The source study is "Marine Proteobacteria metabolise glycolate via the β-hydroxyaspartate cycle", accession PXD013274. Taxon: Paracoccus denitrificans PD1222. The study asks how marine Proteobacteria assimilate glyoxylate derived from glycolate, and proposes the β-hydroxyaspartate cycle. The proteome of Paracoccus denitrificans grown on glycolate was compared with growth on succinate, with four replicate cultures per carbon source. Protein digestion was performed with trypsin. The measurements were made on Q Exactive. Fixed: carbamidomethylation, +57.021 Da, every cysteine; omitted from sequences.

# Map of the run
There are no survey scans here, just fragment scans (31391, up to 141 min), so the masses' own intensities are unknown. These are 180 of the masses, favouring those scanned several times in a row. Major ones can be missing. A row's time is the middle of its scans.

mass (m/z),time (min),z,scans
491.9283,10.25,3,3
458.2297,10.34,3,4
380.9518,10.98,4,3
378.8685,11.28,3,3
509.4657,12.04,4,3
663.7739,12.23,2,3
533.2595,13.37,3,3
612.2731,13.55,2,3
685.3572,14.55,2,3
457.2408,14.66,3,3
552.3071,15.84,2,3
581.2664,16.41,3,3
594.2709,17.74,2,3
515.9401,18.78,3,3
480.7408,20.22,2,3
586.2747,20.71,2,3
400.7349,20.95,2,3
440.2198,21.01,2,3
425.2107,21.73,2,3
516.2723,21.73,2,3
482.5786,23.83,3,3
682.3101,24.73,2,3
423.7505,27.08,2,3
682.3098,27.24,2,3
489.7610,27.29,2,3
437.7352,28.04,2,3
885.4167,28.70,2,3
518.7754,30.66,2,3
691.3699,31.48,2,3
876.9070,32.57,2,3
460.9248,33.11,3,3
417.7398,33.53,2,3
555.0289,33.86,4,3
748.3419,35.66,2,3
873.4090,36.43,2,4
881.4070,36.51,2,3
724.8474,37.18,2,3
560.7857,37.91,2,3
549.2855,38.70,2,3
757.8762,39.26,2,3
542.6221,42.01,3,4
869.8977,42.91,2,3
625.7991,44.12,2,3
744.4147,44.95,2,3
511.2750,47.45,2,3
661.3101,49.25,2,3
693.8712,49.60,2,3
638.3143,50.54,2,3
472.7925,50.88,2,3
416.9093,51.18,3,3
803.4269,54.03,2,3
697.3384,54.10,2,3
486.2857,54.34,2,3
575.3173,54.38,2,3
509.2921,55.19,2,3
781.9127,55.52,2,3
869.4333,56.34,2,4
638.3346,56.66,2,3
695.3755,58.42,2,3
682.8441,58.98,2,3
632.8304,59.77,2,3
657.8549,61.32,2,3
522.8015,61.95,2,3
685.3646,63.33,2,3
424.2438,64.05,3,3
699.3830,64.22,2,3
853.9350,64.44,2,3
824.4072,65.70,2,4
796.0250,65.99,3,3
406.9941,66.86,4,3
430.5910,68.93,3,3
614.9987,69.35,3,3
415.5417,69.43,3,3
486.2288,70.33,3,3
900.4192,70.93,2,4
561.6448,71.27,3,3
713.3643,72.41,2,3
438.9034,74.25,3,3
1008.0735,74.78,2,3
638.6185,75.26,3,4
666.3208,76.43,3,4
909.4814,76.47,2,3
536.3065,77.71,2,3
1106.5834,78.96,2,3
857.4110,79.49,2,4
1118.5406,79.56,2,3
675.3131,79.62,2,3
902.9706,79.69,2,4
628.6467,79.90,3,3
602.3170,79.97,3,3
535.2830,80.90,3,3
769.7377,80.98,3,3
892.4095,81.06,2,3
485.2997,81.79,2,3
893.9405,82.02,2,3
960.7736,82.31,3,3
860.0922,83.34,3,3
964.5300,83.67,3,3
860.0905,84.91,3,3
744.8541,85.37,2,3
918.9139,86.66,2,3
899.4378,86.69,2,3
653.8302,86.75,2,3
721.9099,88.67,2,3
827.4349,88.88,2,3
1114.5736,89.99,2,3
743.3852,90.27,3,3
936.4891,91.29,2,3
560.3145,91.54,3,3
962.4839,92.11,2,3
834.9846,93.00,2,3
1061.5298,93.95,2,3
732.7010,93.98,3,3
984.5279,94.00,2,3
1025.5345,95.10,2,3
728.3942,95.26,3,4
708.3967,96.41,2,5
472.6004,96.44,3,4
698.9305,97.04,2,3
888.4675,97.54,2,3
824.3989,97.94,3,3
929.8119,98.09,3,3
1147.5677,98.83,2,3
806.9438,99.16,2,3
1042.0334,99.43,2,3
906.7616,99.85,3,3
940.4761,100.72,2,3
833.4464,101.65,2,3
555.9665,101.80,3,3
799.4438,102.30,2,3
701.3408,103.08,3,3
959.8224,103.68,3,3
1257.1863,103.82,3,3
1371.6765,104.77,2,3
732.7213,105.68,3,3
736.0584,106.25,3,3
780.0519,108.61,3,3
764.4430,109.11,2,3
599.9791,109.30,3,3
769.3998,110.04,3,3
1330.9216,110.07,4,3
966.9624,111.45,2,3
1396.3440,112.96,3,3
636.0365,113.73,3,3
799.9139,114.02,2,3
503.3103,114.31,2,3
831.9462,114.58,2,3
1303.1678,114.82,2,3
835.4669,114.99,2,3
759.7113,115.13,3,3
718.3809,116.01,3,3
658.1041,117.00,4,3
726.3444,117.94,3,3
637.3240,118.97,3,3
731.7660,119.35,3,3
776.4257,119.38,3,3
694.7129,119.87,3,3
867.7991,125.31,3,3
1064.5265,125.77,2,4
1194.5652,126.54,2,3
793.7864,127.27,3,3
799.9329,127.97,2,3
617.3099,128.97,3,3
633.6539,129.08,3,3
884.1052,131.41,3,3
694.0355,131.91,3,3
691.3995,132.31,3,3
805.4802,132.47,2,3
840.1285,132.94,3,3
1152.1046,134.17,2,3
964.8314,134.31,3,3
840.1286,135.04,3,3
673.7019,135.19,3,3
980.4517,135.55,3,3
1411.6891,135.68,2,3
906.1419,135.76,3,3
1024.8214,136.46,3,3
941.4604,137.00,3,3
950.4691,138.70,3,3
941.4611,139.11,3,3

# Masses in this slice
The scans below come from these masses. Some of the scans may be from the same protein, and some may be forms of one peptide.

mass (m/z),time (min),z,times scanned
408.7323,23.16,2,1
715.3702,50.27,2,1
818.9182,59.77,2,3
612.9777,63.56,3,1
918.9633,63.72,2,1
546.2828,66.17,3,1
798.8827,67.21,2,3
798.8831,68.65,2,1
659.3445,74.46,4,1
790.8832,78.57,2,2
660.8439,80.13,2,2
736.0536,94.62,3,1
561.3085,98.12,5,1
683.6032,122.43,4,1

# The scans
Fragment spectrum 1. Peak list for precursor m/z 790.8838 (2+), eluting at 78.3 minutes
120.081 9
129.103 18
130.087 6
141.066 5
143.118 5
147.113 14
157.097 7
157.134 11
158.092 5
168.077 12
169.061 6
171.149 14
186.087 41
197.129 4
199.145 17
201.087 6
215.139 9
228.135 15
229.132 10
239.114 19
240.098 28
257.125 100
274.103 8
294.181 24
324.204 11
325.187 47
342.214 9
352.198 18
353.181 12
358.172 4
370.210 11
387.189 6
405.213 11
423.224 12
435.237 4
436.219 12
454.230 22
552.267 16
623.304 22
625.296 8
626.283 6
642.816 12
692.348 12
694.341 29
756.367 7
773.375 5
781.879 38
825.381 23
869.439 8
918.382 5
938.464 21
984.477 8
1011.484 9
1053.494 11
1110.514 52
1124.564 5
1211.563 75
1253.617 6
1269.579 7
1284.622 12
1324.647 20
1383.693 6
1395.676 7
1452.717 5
Best hit: QGAITGDLMAAEEFK - 99%
Source protein: ATP synthase subunit b (atpF, A1B617)
Fragment annotation:
mz,ion
147.113,y1
294.181,y2
423.224,y3
552.267,y4
623.304,y5
694.341,y6
825.381,y7
938.464,y8
1053.494,y9
1110.514,y10
1211.563,y11
1324.647,y12
1395.676,y13
1452.717,y14
186.087,b2
257.125,b3
370.210,b4
129.103,y1-18
130.087,y1-17
405.213,y3-18
168.077,b2-18
169.061,b2-17
239.114,b3-18
240.098,b3-17
352.198,b4-18
353.181,b4-17
454.230,b5-17
625.296,b7-18
626.283,b7-17
1269.579,b13-18
158.092,a2
229.132,a3
342.214,a4
781.879,precursor-18(2+)
197.129,int IT-18
201.087,int AE
215.139,int IT
274.103,int TGD
387.189,int ITGD
120.081,imm. F

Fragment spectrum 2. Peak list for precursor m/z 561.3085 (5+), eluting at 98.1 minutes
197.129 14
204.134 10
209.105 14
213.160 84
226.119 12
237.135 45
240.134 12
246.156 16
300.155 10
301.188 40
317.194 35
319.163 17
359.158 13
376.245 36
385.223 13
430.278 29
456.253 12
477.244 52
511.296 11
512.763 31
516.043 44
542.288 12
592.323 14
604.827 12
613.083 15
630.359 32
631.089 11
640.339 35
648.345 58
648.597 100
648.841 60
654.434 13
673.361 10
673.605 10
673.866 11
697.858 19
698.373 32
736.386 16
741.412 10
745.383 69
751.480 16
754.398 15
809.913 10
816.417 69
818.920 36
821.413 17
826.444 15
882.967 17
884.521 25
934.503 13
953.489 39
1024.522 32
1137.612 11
Best hit: IVAANKAEIQKELDAAIAHADAEIAAR - 99%
Source protein: ATP synthase subunit b (atpF, A1B617)
Fragment annotation:
mz,ion
246.156,y2
317.194,y3
430.278,y4
630.359,y6
745.383,y7
816.417,y8
953.489,y9
477.244,y9(2+)
1024.522,y10
512.763,y10(2+)
1137.612,y11
604.827,y12(2+)
640.339,y13(2+)
697.858,y14(2+)
754.398,y15(2+)
818.920,y16(2+)
882.967,y17(2+)
213.160,b2
542.288,y5-17
809.913,y16-18(2+)
209.105,int AH
300.155,int LDA
385.223,int AANK

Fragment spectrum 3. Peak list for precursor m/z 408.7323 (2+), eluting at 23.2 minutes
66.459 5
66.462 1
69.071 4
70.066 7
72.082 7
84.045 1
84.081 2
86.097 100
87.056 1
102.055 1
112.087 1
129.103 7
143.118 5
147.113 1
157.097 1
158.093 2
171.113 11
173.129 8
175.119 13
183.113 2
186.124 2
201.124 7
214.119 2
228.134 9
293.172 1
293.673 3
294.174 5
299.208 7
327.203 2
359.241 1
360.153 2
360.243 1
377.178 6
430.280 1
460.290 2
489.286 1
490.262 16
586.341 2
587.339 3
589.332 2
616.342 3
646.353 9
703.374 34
Best hit: IGGVISDR - 99%
Source protein: ATP synthase subunit b (atpF, A1B617)
Fragment annotation:
mz,ion
175.119,y1
377.178,y3
490.262,y4
589.332,y5
646.353,y6
703.374,y7
171.113,b2
228.134,b3
327.203,b4
158.093,y1-17
360.153,y3-17
143.118,a2
299.208,a4
129.103,int GV-28
157.097,int GV
173.129,int IS-28
183.113,int IS-18
201.124,int IS
214.119,int GGV
72.082,imm. V
86.097,imm. L/I
112.087,imm. R-17

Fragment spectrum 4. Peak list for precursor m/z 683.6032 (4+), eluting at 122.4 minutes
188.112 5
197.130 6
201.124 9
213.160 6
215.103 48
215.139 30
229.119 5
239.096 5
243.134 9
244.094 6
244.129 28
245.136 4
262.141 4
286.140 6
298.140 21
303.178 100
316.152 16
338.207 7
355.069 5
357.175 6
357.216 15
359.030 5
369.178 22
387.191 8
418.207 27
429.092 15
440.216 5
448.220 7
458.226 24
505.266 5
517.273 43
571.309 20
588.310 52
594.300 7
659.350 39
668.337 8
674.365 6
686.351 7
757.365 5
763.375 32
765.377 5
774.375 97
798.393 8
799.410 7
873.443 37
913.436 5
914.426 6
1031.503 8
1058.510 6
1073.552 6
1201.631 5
Best hit: DVTAALVENFGGKLDQSLVDAAVDQR - 99%
Source protein: ATP synthase subunit b (atpF, A1B617)
Fragment annotation:
mz,ion
303.178,y2
418.207,y3
517.273,y4
588.310,y5
659.350,y6
774.375,y7
873.443,y8
1073.552,y10
1201.631,y11
1031.503,y19(2+)
215.103,b2
316.152,b3
387.191,b4
458.226,b5
571.309,b6
799.410,b8
298.140,b3-18
369.178,b4-18
440.216,b5-18
201.124,int VT
213.160,int LV
229.119,int VE
244.094,int EN
244.129,int TAA
286.140,int VDA
357.175,int LDQ
357.216,int KLD

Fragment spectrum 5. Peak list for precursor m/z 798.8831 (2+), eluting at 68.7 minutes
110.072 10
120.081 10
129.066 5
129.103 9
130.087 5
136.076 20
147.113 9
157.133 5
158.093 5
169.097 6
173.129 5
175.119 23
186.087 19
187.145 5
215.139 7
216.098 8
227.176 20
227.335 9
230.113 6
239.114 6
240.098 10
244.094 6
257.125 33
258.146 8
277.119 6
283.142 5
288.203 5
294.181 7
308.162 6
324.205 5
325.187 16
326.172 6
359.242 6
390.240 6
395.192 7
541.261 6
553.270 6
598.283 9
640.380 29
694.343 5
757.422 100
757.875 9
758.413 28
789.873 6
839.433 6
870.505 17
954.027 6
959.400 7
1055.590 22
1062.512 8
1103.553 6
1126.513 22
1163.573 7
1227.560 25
Against scan 1, this peptide measures about 16.00 Da heavier. Recurring here: that scan's b2, b3, y1, y2 and y6. Moved by the same mass: that scan's y10 to 1126.513, y11 to 1227.560.
Best hit: QGAITGDLM[+15.9949]AAEEFK - 99%
Source protein: ATP synthase subunit b (atpF, A1B617)
Fragment annotation:
mz,ion
147.113,y1
294.181,y2
694.343,y6
1126.513,y10
1227.560,y11
186.087,b2
257.125,b3
129.103,y1-18
130.087,y1-17
1062.512,y10-64
239.114,b3-18
240.098,b3-17
839.433,b9-64
158.093,a2
789.873,precursor-18(2+)
120.081,imm. F

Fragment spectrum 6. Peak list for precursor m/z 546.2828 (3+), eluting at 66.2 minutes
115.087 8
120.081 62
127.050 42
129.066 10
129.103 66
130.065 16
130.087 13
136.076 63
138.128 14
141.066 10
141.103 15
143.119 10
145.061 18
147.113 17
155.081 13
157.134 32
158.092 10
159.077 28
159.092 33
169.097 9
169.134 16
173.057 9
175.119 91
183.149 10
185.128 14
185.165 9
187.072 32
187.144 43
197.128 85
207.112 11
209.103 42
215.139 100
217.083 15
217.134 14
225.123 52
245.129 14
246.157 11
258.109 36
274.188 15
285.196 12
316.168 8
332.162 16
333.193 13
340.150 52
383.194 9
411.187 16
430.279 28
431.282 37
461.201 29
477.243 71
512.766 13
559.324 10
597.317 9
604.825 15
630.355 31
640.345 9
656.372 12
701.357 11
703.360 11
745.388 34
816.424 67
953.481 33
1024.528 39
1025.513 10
Against scan 2, this peptide measures about 1165.68 Da lighter. The peaks in common include that scan's y7, y8, y9, y9(2+), y10, y10(2+), y12(2+) and y13(2+).
Best hit: ELDAAIAHADAEIAAR - 99%
Source protein: ATP synthase subunit b (atpF, A1B617)
Fragment annotation:
mz,ion
175.119,y1
246.157,y2
430.279,y4
559.324,y5
630.355,y6
745.388,y7
816.424,y8
953.481,y9
477.243,y9(2+)
1024.528,y10
512.766,y10(2+)
604.825,y12(2+)
640.345,y13(2+)
158.092,y1-17
225.123,b2-18
340.150,b3-18
411.187,b4-18
215.139,a2
258.109,int DAA

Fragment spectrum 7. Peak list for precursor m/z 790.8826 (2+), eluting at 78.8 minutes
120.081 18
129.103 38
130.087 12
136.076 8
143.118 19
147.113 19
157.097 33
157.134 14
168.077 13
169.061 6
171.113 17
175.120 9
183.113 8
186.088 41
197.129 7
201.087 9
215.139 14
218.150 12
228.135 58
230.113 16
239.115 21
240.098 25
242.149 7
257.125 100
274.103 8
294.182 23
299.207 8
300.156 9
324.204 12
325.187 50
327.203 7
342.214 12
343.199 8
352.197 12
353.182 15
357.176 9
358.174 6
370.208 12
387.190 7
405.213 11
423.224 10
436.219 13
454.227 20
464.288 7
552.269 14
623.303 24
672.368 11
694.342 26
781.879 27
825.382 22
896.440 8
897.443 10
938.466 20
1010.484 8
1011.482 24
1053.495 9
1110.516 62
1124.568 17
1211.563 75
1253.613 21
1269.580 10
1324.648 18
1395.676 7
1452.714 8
The same precursor as scan 1. The peaks in common include that scan's y7, y8, y9, y10, y11, y12, y13 and y14.
Best hit: QGAITGDLMAAEEFK - 99%
Source protein: ATP synthase subunit b (atpF, A1B617)
Fragment annotation:
mz,ion
147.113,y1
294.182,y2
423.224,y3
552.269,y4
623.303,y5
694.342,y6
825.382,y7
938.466,y8
1053.495,y9
1110.516,y10
1211.563,y11
1324.648,y12
1395.676,y13
1452.714,y14
186.088,b2
257.125,b3
370.208,b4
129.103,y1-18
130.087,y1-17
405.213,y3-18
168.077,b2-18
169.061,b2-17
239.115,b3-18
240.098,b3-17
352.197,b4-18
353.182,b4-17
454.227,b5-17
1269.580,b13-18
342.214,a4
781.879,precursor-18(2+)
197.129,int IT-18
201.087,int AE
215.139,int IT
242.149,int GAI
274.103,int TGD
343.199,int GAIT
387.190,int ITGD
120.081,imm. F

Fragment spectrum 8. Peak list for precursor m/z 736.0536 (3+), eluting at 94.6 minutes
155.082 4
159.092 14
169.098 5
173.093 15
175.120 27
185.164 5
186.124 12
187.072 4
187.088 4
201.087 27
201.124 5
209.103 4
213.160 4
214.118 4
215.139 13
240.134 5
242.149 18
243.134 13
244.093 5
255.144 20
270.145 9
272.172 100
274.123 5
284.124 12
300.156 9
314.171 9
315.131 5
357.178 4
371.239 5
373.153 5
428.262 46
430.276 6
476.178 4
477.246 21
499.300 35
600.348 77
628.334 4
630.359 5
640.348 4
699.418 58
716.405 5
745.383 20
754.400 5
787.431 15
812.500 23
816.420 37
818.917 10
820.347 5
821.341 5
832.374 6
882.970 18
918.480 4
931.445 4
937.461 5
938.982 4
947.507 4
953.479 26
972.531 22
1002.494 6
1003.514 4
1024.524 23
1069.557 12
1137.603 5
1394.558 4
Relative to scan 6, the neutral mass is about 569.31 Da heavier. Shared peaks include that scan's y4, y6, y7, y8, y9, y9(2+), y10 and y13(2+).
Best hit: AEIQKELDAAIAHADAEIAAR - 99%
Source protein: ATP synthase subunit b (atpF, A1B617)
Fragment annotation:
mz,ion
175.120,y1
430.276,y4
630.359,y6
745.383,y7
816.420,y8
953.479,y9
477.246,y9(2+)
1024.524,y10
1137.603,y11
640.348,y13(2+)
754.400,y15(2+)
818.917,y16(2+)
882.970,y17(2+)
201.087,b2
314.171,b3
1069.557,b10
173.093,a2
300.156,int LDA

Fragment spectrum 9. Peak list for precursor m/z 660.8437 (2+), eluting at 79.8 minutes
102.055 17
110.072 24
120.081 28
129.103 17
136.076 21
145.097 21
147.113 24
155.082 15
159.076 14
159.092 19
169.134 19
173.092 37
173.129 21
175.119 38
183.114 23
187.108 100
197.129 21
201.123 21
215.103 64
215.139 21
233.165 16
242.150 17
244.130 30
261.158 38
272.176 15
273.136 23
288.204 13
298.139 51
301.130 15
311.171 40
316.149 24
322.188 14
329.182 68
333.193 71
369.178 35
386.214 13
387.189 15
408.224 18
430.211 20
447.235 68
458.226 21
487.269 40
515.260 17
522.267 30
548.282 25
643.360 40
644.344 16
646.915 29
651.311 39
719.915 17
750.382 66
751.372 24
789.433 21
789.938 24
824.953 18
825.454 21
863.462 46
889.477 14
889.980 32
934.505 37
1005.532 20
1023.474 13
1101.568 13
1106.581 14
Compared with scan 4, this peptide measures about 1410.71 Da lighter. The peaks in common include that scan's b2, b3, b4 and b5.
Best hit: DVTAALVENFGGK - 99%
Source protein: ATP synthase subunit b (atpF, A1B617)
Fragment annotation:
mz,ion
147.113,y1
261.158,y3
408.224,y4
522.267,y5
651.311,y6
750.382,y7
863.462,y8
934.505,y9
1005.532,y10
1106.581,y11
215.103,b2
316.149,b3
387.189,b4
458.226,b5
129.103,y1-18
244.130,y3-17
298.139,b3-18
369.178,b4-18
187.108,a2
102.055,imm. E
120.081,imm. F

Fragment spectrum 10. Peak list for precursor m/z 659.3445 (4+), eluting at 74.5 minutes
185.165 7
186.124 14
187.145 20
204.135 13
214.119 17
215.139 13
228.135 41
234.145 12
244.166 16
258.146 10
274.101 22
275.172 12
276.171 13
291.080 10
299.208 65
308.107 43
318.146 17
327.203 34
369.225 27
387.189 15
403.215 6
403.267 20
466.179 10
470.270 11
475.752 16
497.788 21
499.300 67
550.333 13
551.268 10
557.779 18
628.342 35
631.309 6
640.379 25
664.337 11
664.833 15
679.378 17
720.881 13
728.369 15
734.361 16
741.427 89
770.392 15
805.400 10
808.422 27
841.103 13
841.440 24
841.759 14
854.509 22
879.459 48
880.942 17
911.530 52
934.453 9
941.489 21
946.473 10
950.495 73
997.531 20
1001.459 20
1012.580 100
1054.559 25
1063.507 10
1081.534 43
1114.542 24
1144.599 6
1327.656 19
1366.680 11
Best hit: IGGVISDRQGAITGDLMAAEEFKQK - 99%
Source protein: ATP synthase subunit b (atpF, A1B617)
Fragment annotation:
mz,ion
275.172,y2
403.267,y3
550.333,y4
679.378,y5
808.422,y6
879.459,y7
950.495,y8
475.752,y8(2+)
1081.534,y9
1366.680,y12
734.361,y13(2+)
841.103,y24(3+)
228.135,b3
327.203,b4
1054.559,b11
720.881,b15(2+)
258.146,y2-17
299.208,a4
214.119,int GGV
274.101,int TGD
387.189,int ITGD
841.440,y24(3+)+i

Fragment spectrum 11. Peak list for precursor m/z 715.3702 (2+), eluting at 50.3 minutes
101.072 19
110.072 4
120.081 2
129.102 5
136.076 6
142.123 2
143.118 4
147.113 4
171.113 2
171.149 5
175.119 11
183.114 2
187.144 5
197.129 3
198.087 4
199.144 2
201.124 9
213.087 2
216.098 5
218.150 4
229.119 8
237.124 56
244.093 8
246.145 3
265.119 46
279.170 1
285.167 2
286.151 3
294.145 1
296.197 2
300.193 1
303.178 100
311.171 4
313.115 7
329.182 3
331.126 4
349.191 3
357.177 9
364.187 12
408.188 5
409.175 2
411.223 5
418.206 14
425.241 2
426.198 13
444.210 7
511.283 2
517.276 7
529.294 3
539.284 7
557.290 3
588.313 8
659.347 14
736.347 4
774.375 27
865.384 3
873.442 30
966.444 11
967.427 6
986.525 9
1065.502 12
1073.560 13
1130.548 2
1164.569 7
Against scan 4, this peptide measures about 1301.66 Da lighter. Recurring here: scan 4's y2, y3, y4, y5, y6, y7, y8 and y10.
Best hit: LDQSLVDAAVDQR - 99%
Source protein: ATP synthase subunit b (atpF, A1B617)
Fragment annotation:
mz,ion
175.119,y1
303.178,y2
418.206,y3
517.276,y4
588.313,y5
659.347,y6
774.375,y7
873.442,y8
986.525,y9
1073.560,y10
229.119,b2
357.177,b3
444.210,b4
557.290,b5
285.167,y2-18
286.151,y2-17
426.198,b4-18
539.284,b5-18
201.124,a2
329.182,a3
143.118,int AV-28
171.113,int AV
198.087,int QS-18
216.098,int QS
244.093,int DQ
300.193,int SLV
313.115,int DQS-18
331.126,int DQS
101.072,imm. Q

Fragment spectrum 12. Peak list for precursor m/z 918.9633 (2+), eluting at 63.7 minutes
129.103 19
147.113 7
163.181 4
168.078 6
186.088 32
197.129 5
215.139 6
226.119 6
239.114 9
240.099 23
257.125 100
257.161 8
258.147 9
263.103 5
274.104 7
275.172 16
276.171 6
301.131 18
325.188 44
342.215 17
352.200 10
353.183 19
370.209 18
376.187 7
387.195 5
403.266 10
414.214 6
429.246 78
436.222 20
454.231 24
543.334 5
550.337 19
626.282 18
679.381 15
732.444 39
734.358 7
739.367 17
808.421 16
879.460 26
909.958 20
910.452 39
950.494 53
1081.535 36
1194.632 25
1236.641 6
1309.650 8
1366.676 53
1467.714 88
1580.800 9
Compared with scan 1, this peptide measures about 256.16 Da heavier. The peaks in common include scan 1's b2, b3, b4 and y1. Moved by the same mass: scan 1's y2 to 550.337 (y4 here), y3 to 679.381 (y5 here), y4 to 808.421 (y6 here), y5 to 879.460 (y7 here), y6 to 950.494 (y8 here).
Best hit: QGAITGDLMAAEEFKQK - 99%
Source protein: ATP synthase subunit b (atpF, A1B617)
Fragment annotation:
mz,ion
147.113,y1
275.172,y2
403.266,y3
550.337,y4
679.381,y5
808.421,y6
879.460,y7
950.494,y8
1081.535,y9
1194.632,y10
1309.650,y11
1366.676,y12
1467.714,y13
734.358,y13(2+)
1580.800,y14
186.088,b2
257.125,b3
370.209,b4
129.103,y1-18
257.161,y2-18
258.147,y2-17
168.078,b2-18
239.114,b3-18
240.099,b3-17
352.200,b4-18
353.183,b4-17
454.231,b5-17
626.282,b7-17
739.367,b8-17
342.215,a4
909.958,precursor-18(2+)
910.452,precursor-17(2+)
197.129,int IT-18
215.139,int IT
274.104,int TGD
276.171,int FK

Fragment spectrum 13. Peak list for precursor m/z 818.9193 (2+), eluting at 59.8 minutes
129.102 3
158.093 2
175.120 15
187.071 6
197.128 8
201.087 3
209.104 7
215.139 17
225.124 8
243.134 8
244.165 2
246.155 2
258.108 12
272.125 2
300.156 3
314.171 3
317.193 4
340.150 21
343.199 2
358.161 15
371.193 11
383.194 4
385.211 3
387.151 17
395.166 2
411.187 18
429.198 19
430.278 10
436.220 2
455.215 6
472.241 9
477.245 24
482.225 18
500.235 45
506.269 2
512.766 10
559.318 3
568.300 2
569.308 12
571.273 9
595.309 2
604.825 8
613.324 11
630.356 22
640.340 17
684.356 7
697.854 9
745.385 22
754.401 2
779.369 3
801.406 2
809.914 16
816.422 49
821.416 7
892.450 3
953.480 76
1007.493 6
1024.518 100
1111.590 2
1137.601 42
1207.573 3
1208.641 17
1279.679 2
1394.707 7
The same neutral mass as scan 6, in a different charge state, but 6 min earlier. Shared peaks include scan 6's y7, y8, y9, y9(2+), y10, y10(2+), y12(2+) and y13(2+).
Best hit: ELDAAIAHADAEIAAR - 99%
Source protein: ATP synthase subunit b (atpF, A1B617)
Fragment annotation:
mz,ion
175.120,y1
246.155,y2
317.193,y3
430.278,y4
559.318,y5
630.356,y6
745.385,y7
816.422,y8
953.480,y9
477.245,y9(2+)
1024.518,y10
512.766,y10(2+)
1137.601,y11
569.308,y11(2+)
1208.641,y12
604.825,y12(2+)
1279.679,y13
640.340,y13(2+)
1394.707,y14
697.854,y14(2+)
754.401,y15(2+)
243.134,b2
358.161,b3
429.198,b4
500.235,b5
613.324,b6
684.356,b7
821.416,b8
892.450,b9
1207.573,b12
158.093,y1-17
225.124,b2-18
340.150,b3-18
411.187,b4-18
482.225,b5-18
595.309,b6-18
215.139,a2
472.241,a5
809.914,precursor-18(2+)
187.071,int DA
201.087,int AE
209.104,int AH
258.108,int DAA
300.156,int LDA
314.171,int AEI
371.193,int LDAA
385.211,int AEIA
387.151,int ADAE
395.166,int AHAD

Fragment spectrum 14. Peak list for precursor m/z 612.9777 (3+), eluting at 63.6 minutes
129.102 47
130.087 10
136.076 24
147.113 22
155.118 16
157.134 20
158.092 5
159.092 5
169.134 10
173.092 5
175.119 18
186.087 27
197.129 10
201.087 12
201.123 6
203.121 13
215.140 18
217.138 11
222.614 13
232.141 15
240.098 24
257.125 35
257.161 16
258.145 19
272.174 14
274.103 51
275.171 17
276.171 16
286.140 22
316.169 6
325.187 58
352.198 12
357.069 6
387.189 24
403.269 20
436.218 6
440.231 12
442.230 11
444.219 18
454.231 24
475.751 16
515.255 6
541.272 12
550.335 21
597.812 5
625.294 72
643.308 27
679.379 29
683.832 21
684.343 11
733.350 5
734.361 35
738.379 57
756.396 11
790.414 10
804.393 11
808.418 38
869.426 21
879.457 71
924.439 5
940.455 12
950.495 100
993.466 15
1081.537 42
Same neutral mass as scan 12, at another charge and at about the same time. The peaks in common include that scan's y3, y4, y5, y6, y7, y8, y9 and y13(2+).
Best hit: QGAITGDLMAAEEFKQK - 99%
Source protein: ATP synthase subunit b (atpF, A1B617)
Fragment annotation:
mz,ion
147.113,y1
275.171,y2
403.269,y3
550.335,y4
679.379,y5
808.418,y6
879.457,y7
440.231,y7(2+)
950.495,y8
475.751,y8(2+)
1081.537,y9
541.272,y9(2+)
597.812,y10(2+)
683.832,y12(2+)
734.361,y13(2+)
186.087,b2
257.125,b3
643.308,b7
756.396,b8
129.102,y1-18
130.087,y1-17
257.161,y2-18
258.145,y2-17
790.414,y6-18
240.098,b3-17
352.198,b4-18
454.231,b5-17
625.294,b7-18
738.379,b8-18
869.426,b9-18
940.455,b10-18
158.092,a2
173.092,int AE-28
197.129,int IT-18
201.087,int AE
215.140,int IT
274.103,int TGD
276.171,int FK
286.140,int GDL
316.169,int LMA
387.189,int ITGD

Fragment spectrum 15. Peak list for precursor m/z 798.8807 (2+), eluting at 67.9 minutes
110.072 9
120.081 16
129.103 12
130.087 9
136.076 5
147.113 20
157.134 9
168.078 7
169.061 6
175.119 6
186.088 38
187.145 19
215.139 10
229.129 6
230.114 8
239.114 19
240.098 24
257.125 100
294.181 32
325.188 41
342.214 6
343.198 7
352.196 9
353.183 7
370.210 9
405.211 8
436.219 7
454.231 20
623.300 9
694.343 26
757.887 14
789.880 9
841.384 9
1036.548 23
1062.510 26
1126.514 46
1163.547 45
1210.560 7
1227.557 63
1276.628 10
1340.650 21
The same precursor as scan 5. Recurring here: that scan's b2, b3, y1, y2, y6, y10 and y11.
Best hit: QGAITGDLM[+15.9949]AAEEFK - 99%
Source protein: ATP synthase subunit b (atpF, A1B617)
Fragment annotation:
mz,ion
147.113,y1
294.181,y2
623.300,y5
694.343,y6
841.384,y7
1126.514,y10
1227.557,y11
1340.650,y12
186.088,b2
257.125,b3
370.210,b4
129.103,y1-18
130.087,y1-17
405.211,y3-18
1062.510,y10-64
168.078,b2-18
169.061,b2-17
239.114,b3-18
240.098,b3-17
352.196,b4-18
353.183,b4-17
454.231,b5-17
229.129,a3
342.214,a4
789.880,precursor-18(2+)
187.145,int IT-28
215.139,int IT
343.198,int GAIT
120.081,imm. F

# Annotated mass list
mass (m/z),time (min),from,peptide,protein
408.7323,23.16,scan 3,IGGVISDR,atpF
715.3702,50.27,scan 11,LDQSLVDAAVDQR,atpF
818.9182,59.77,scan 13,ELDAAIAHADAEIAAR,atpF
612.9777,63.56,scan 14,QGAITGDLMAAEEFKQK,atpF
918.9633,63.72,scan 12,QGAITGDLMAAEEFKQK,atpF
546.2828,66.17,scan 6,ELDAAIAHADAEIAAR,atpF
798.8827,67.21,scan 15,QGAITGDLM[+15.9949]AAEEFK,atpF
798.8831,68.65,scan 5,QGAITGDLM[+15.9949]AAEEFK,atpF
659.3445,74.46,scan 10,IGGVISDRQGAITGDLMAAEEFKQK,atpF
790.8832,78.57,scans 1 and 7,QGAITGDLMAAEEFK,atpF
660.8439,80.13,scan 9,DVTAALVENFGGK,atpF
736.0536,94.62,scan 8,AEIQKELDAAIAHADAEIAAR,atpF
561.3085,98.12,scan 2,IVAANKAEIQKELDAAIAHADAEIAAR,atpF
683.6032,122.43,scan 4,DVTAALVENFGGKLDQSLVDAAVDQR,atpF

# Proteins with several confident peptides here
- Scans 1, 2, 3, 4, 5, 6, 7, 8, 9, 10, 11, 12, 13, 14 and 15: 10 peptides of ATP synthase subunit b (atpF, A1B617). These scans cover residues 87-111, 133-159 and 184-209 of its 215 residues.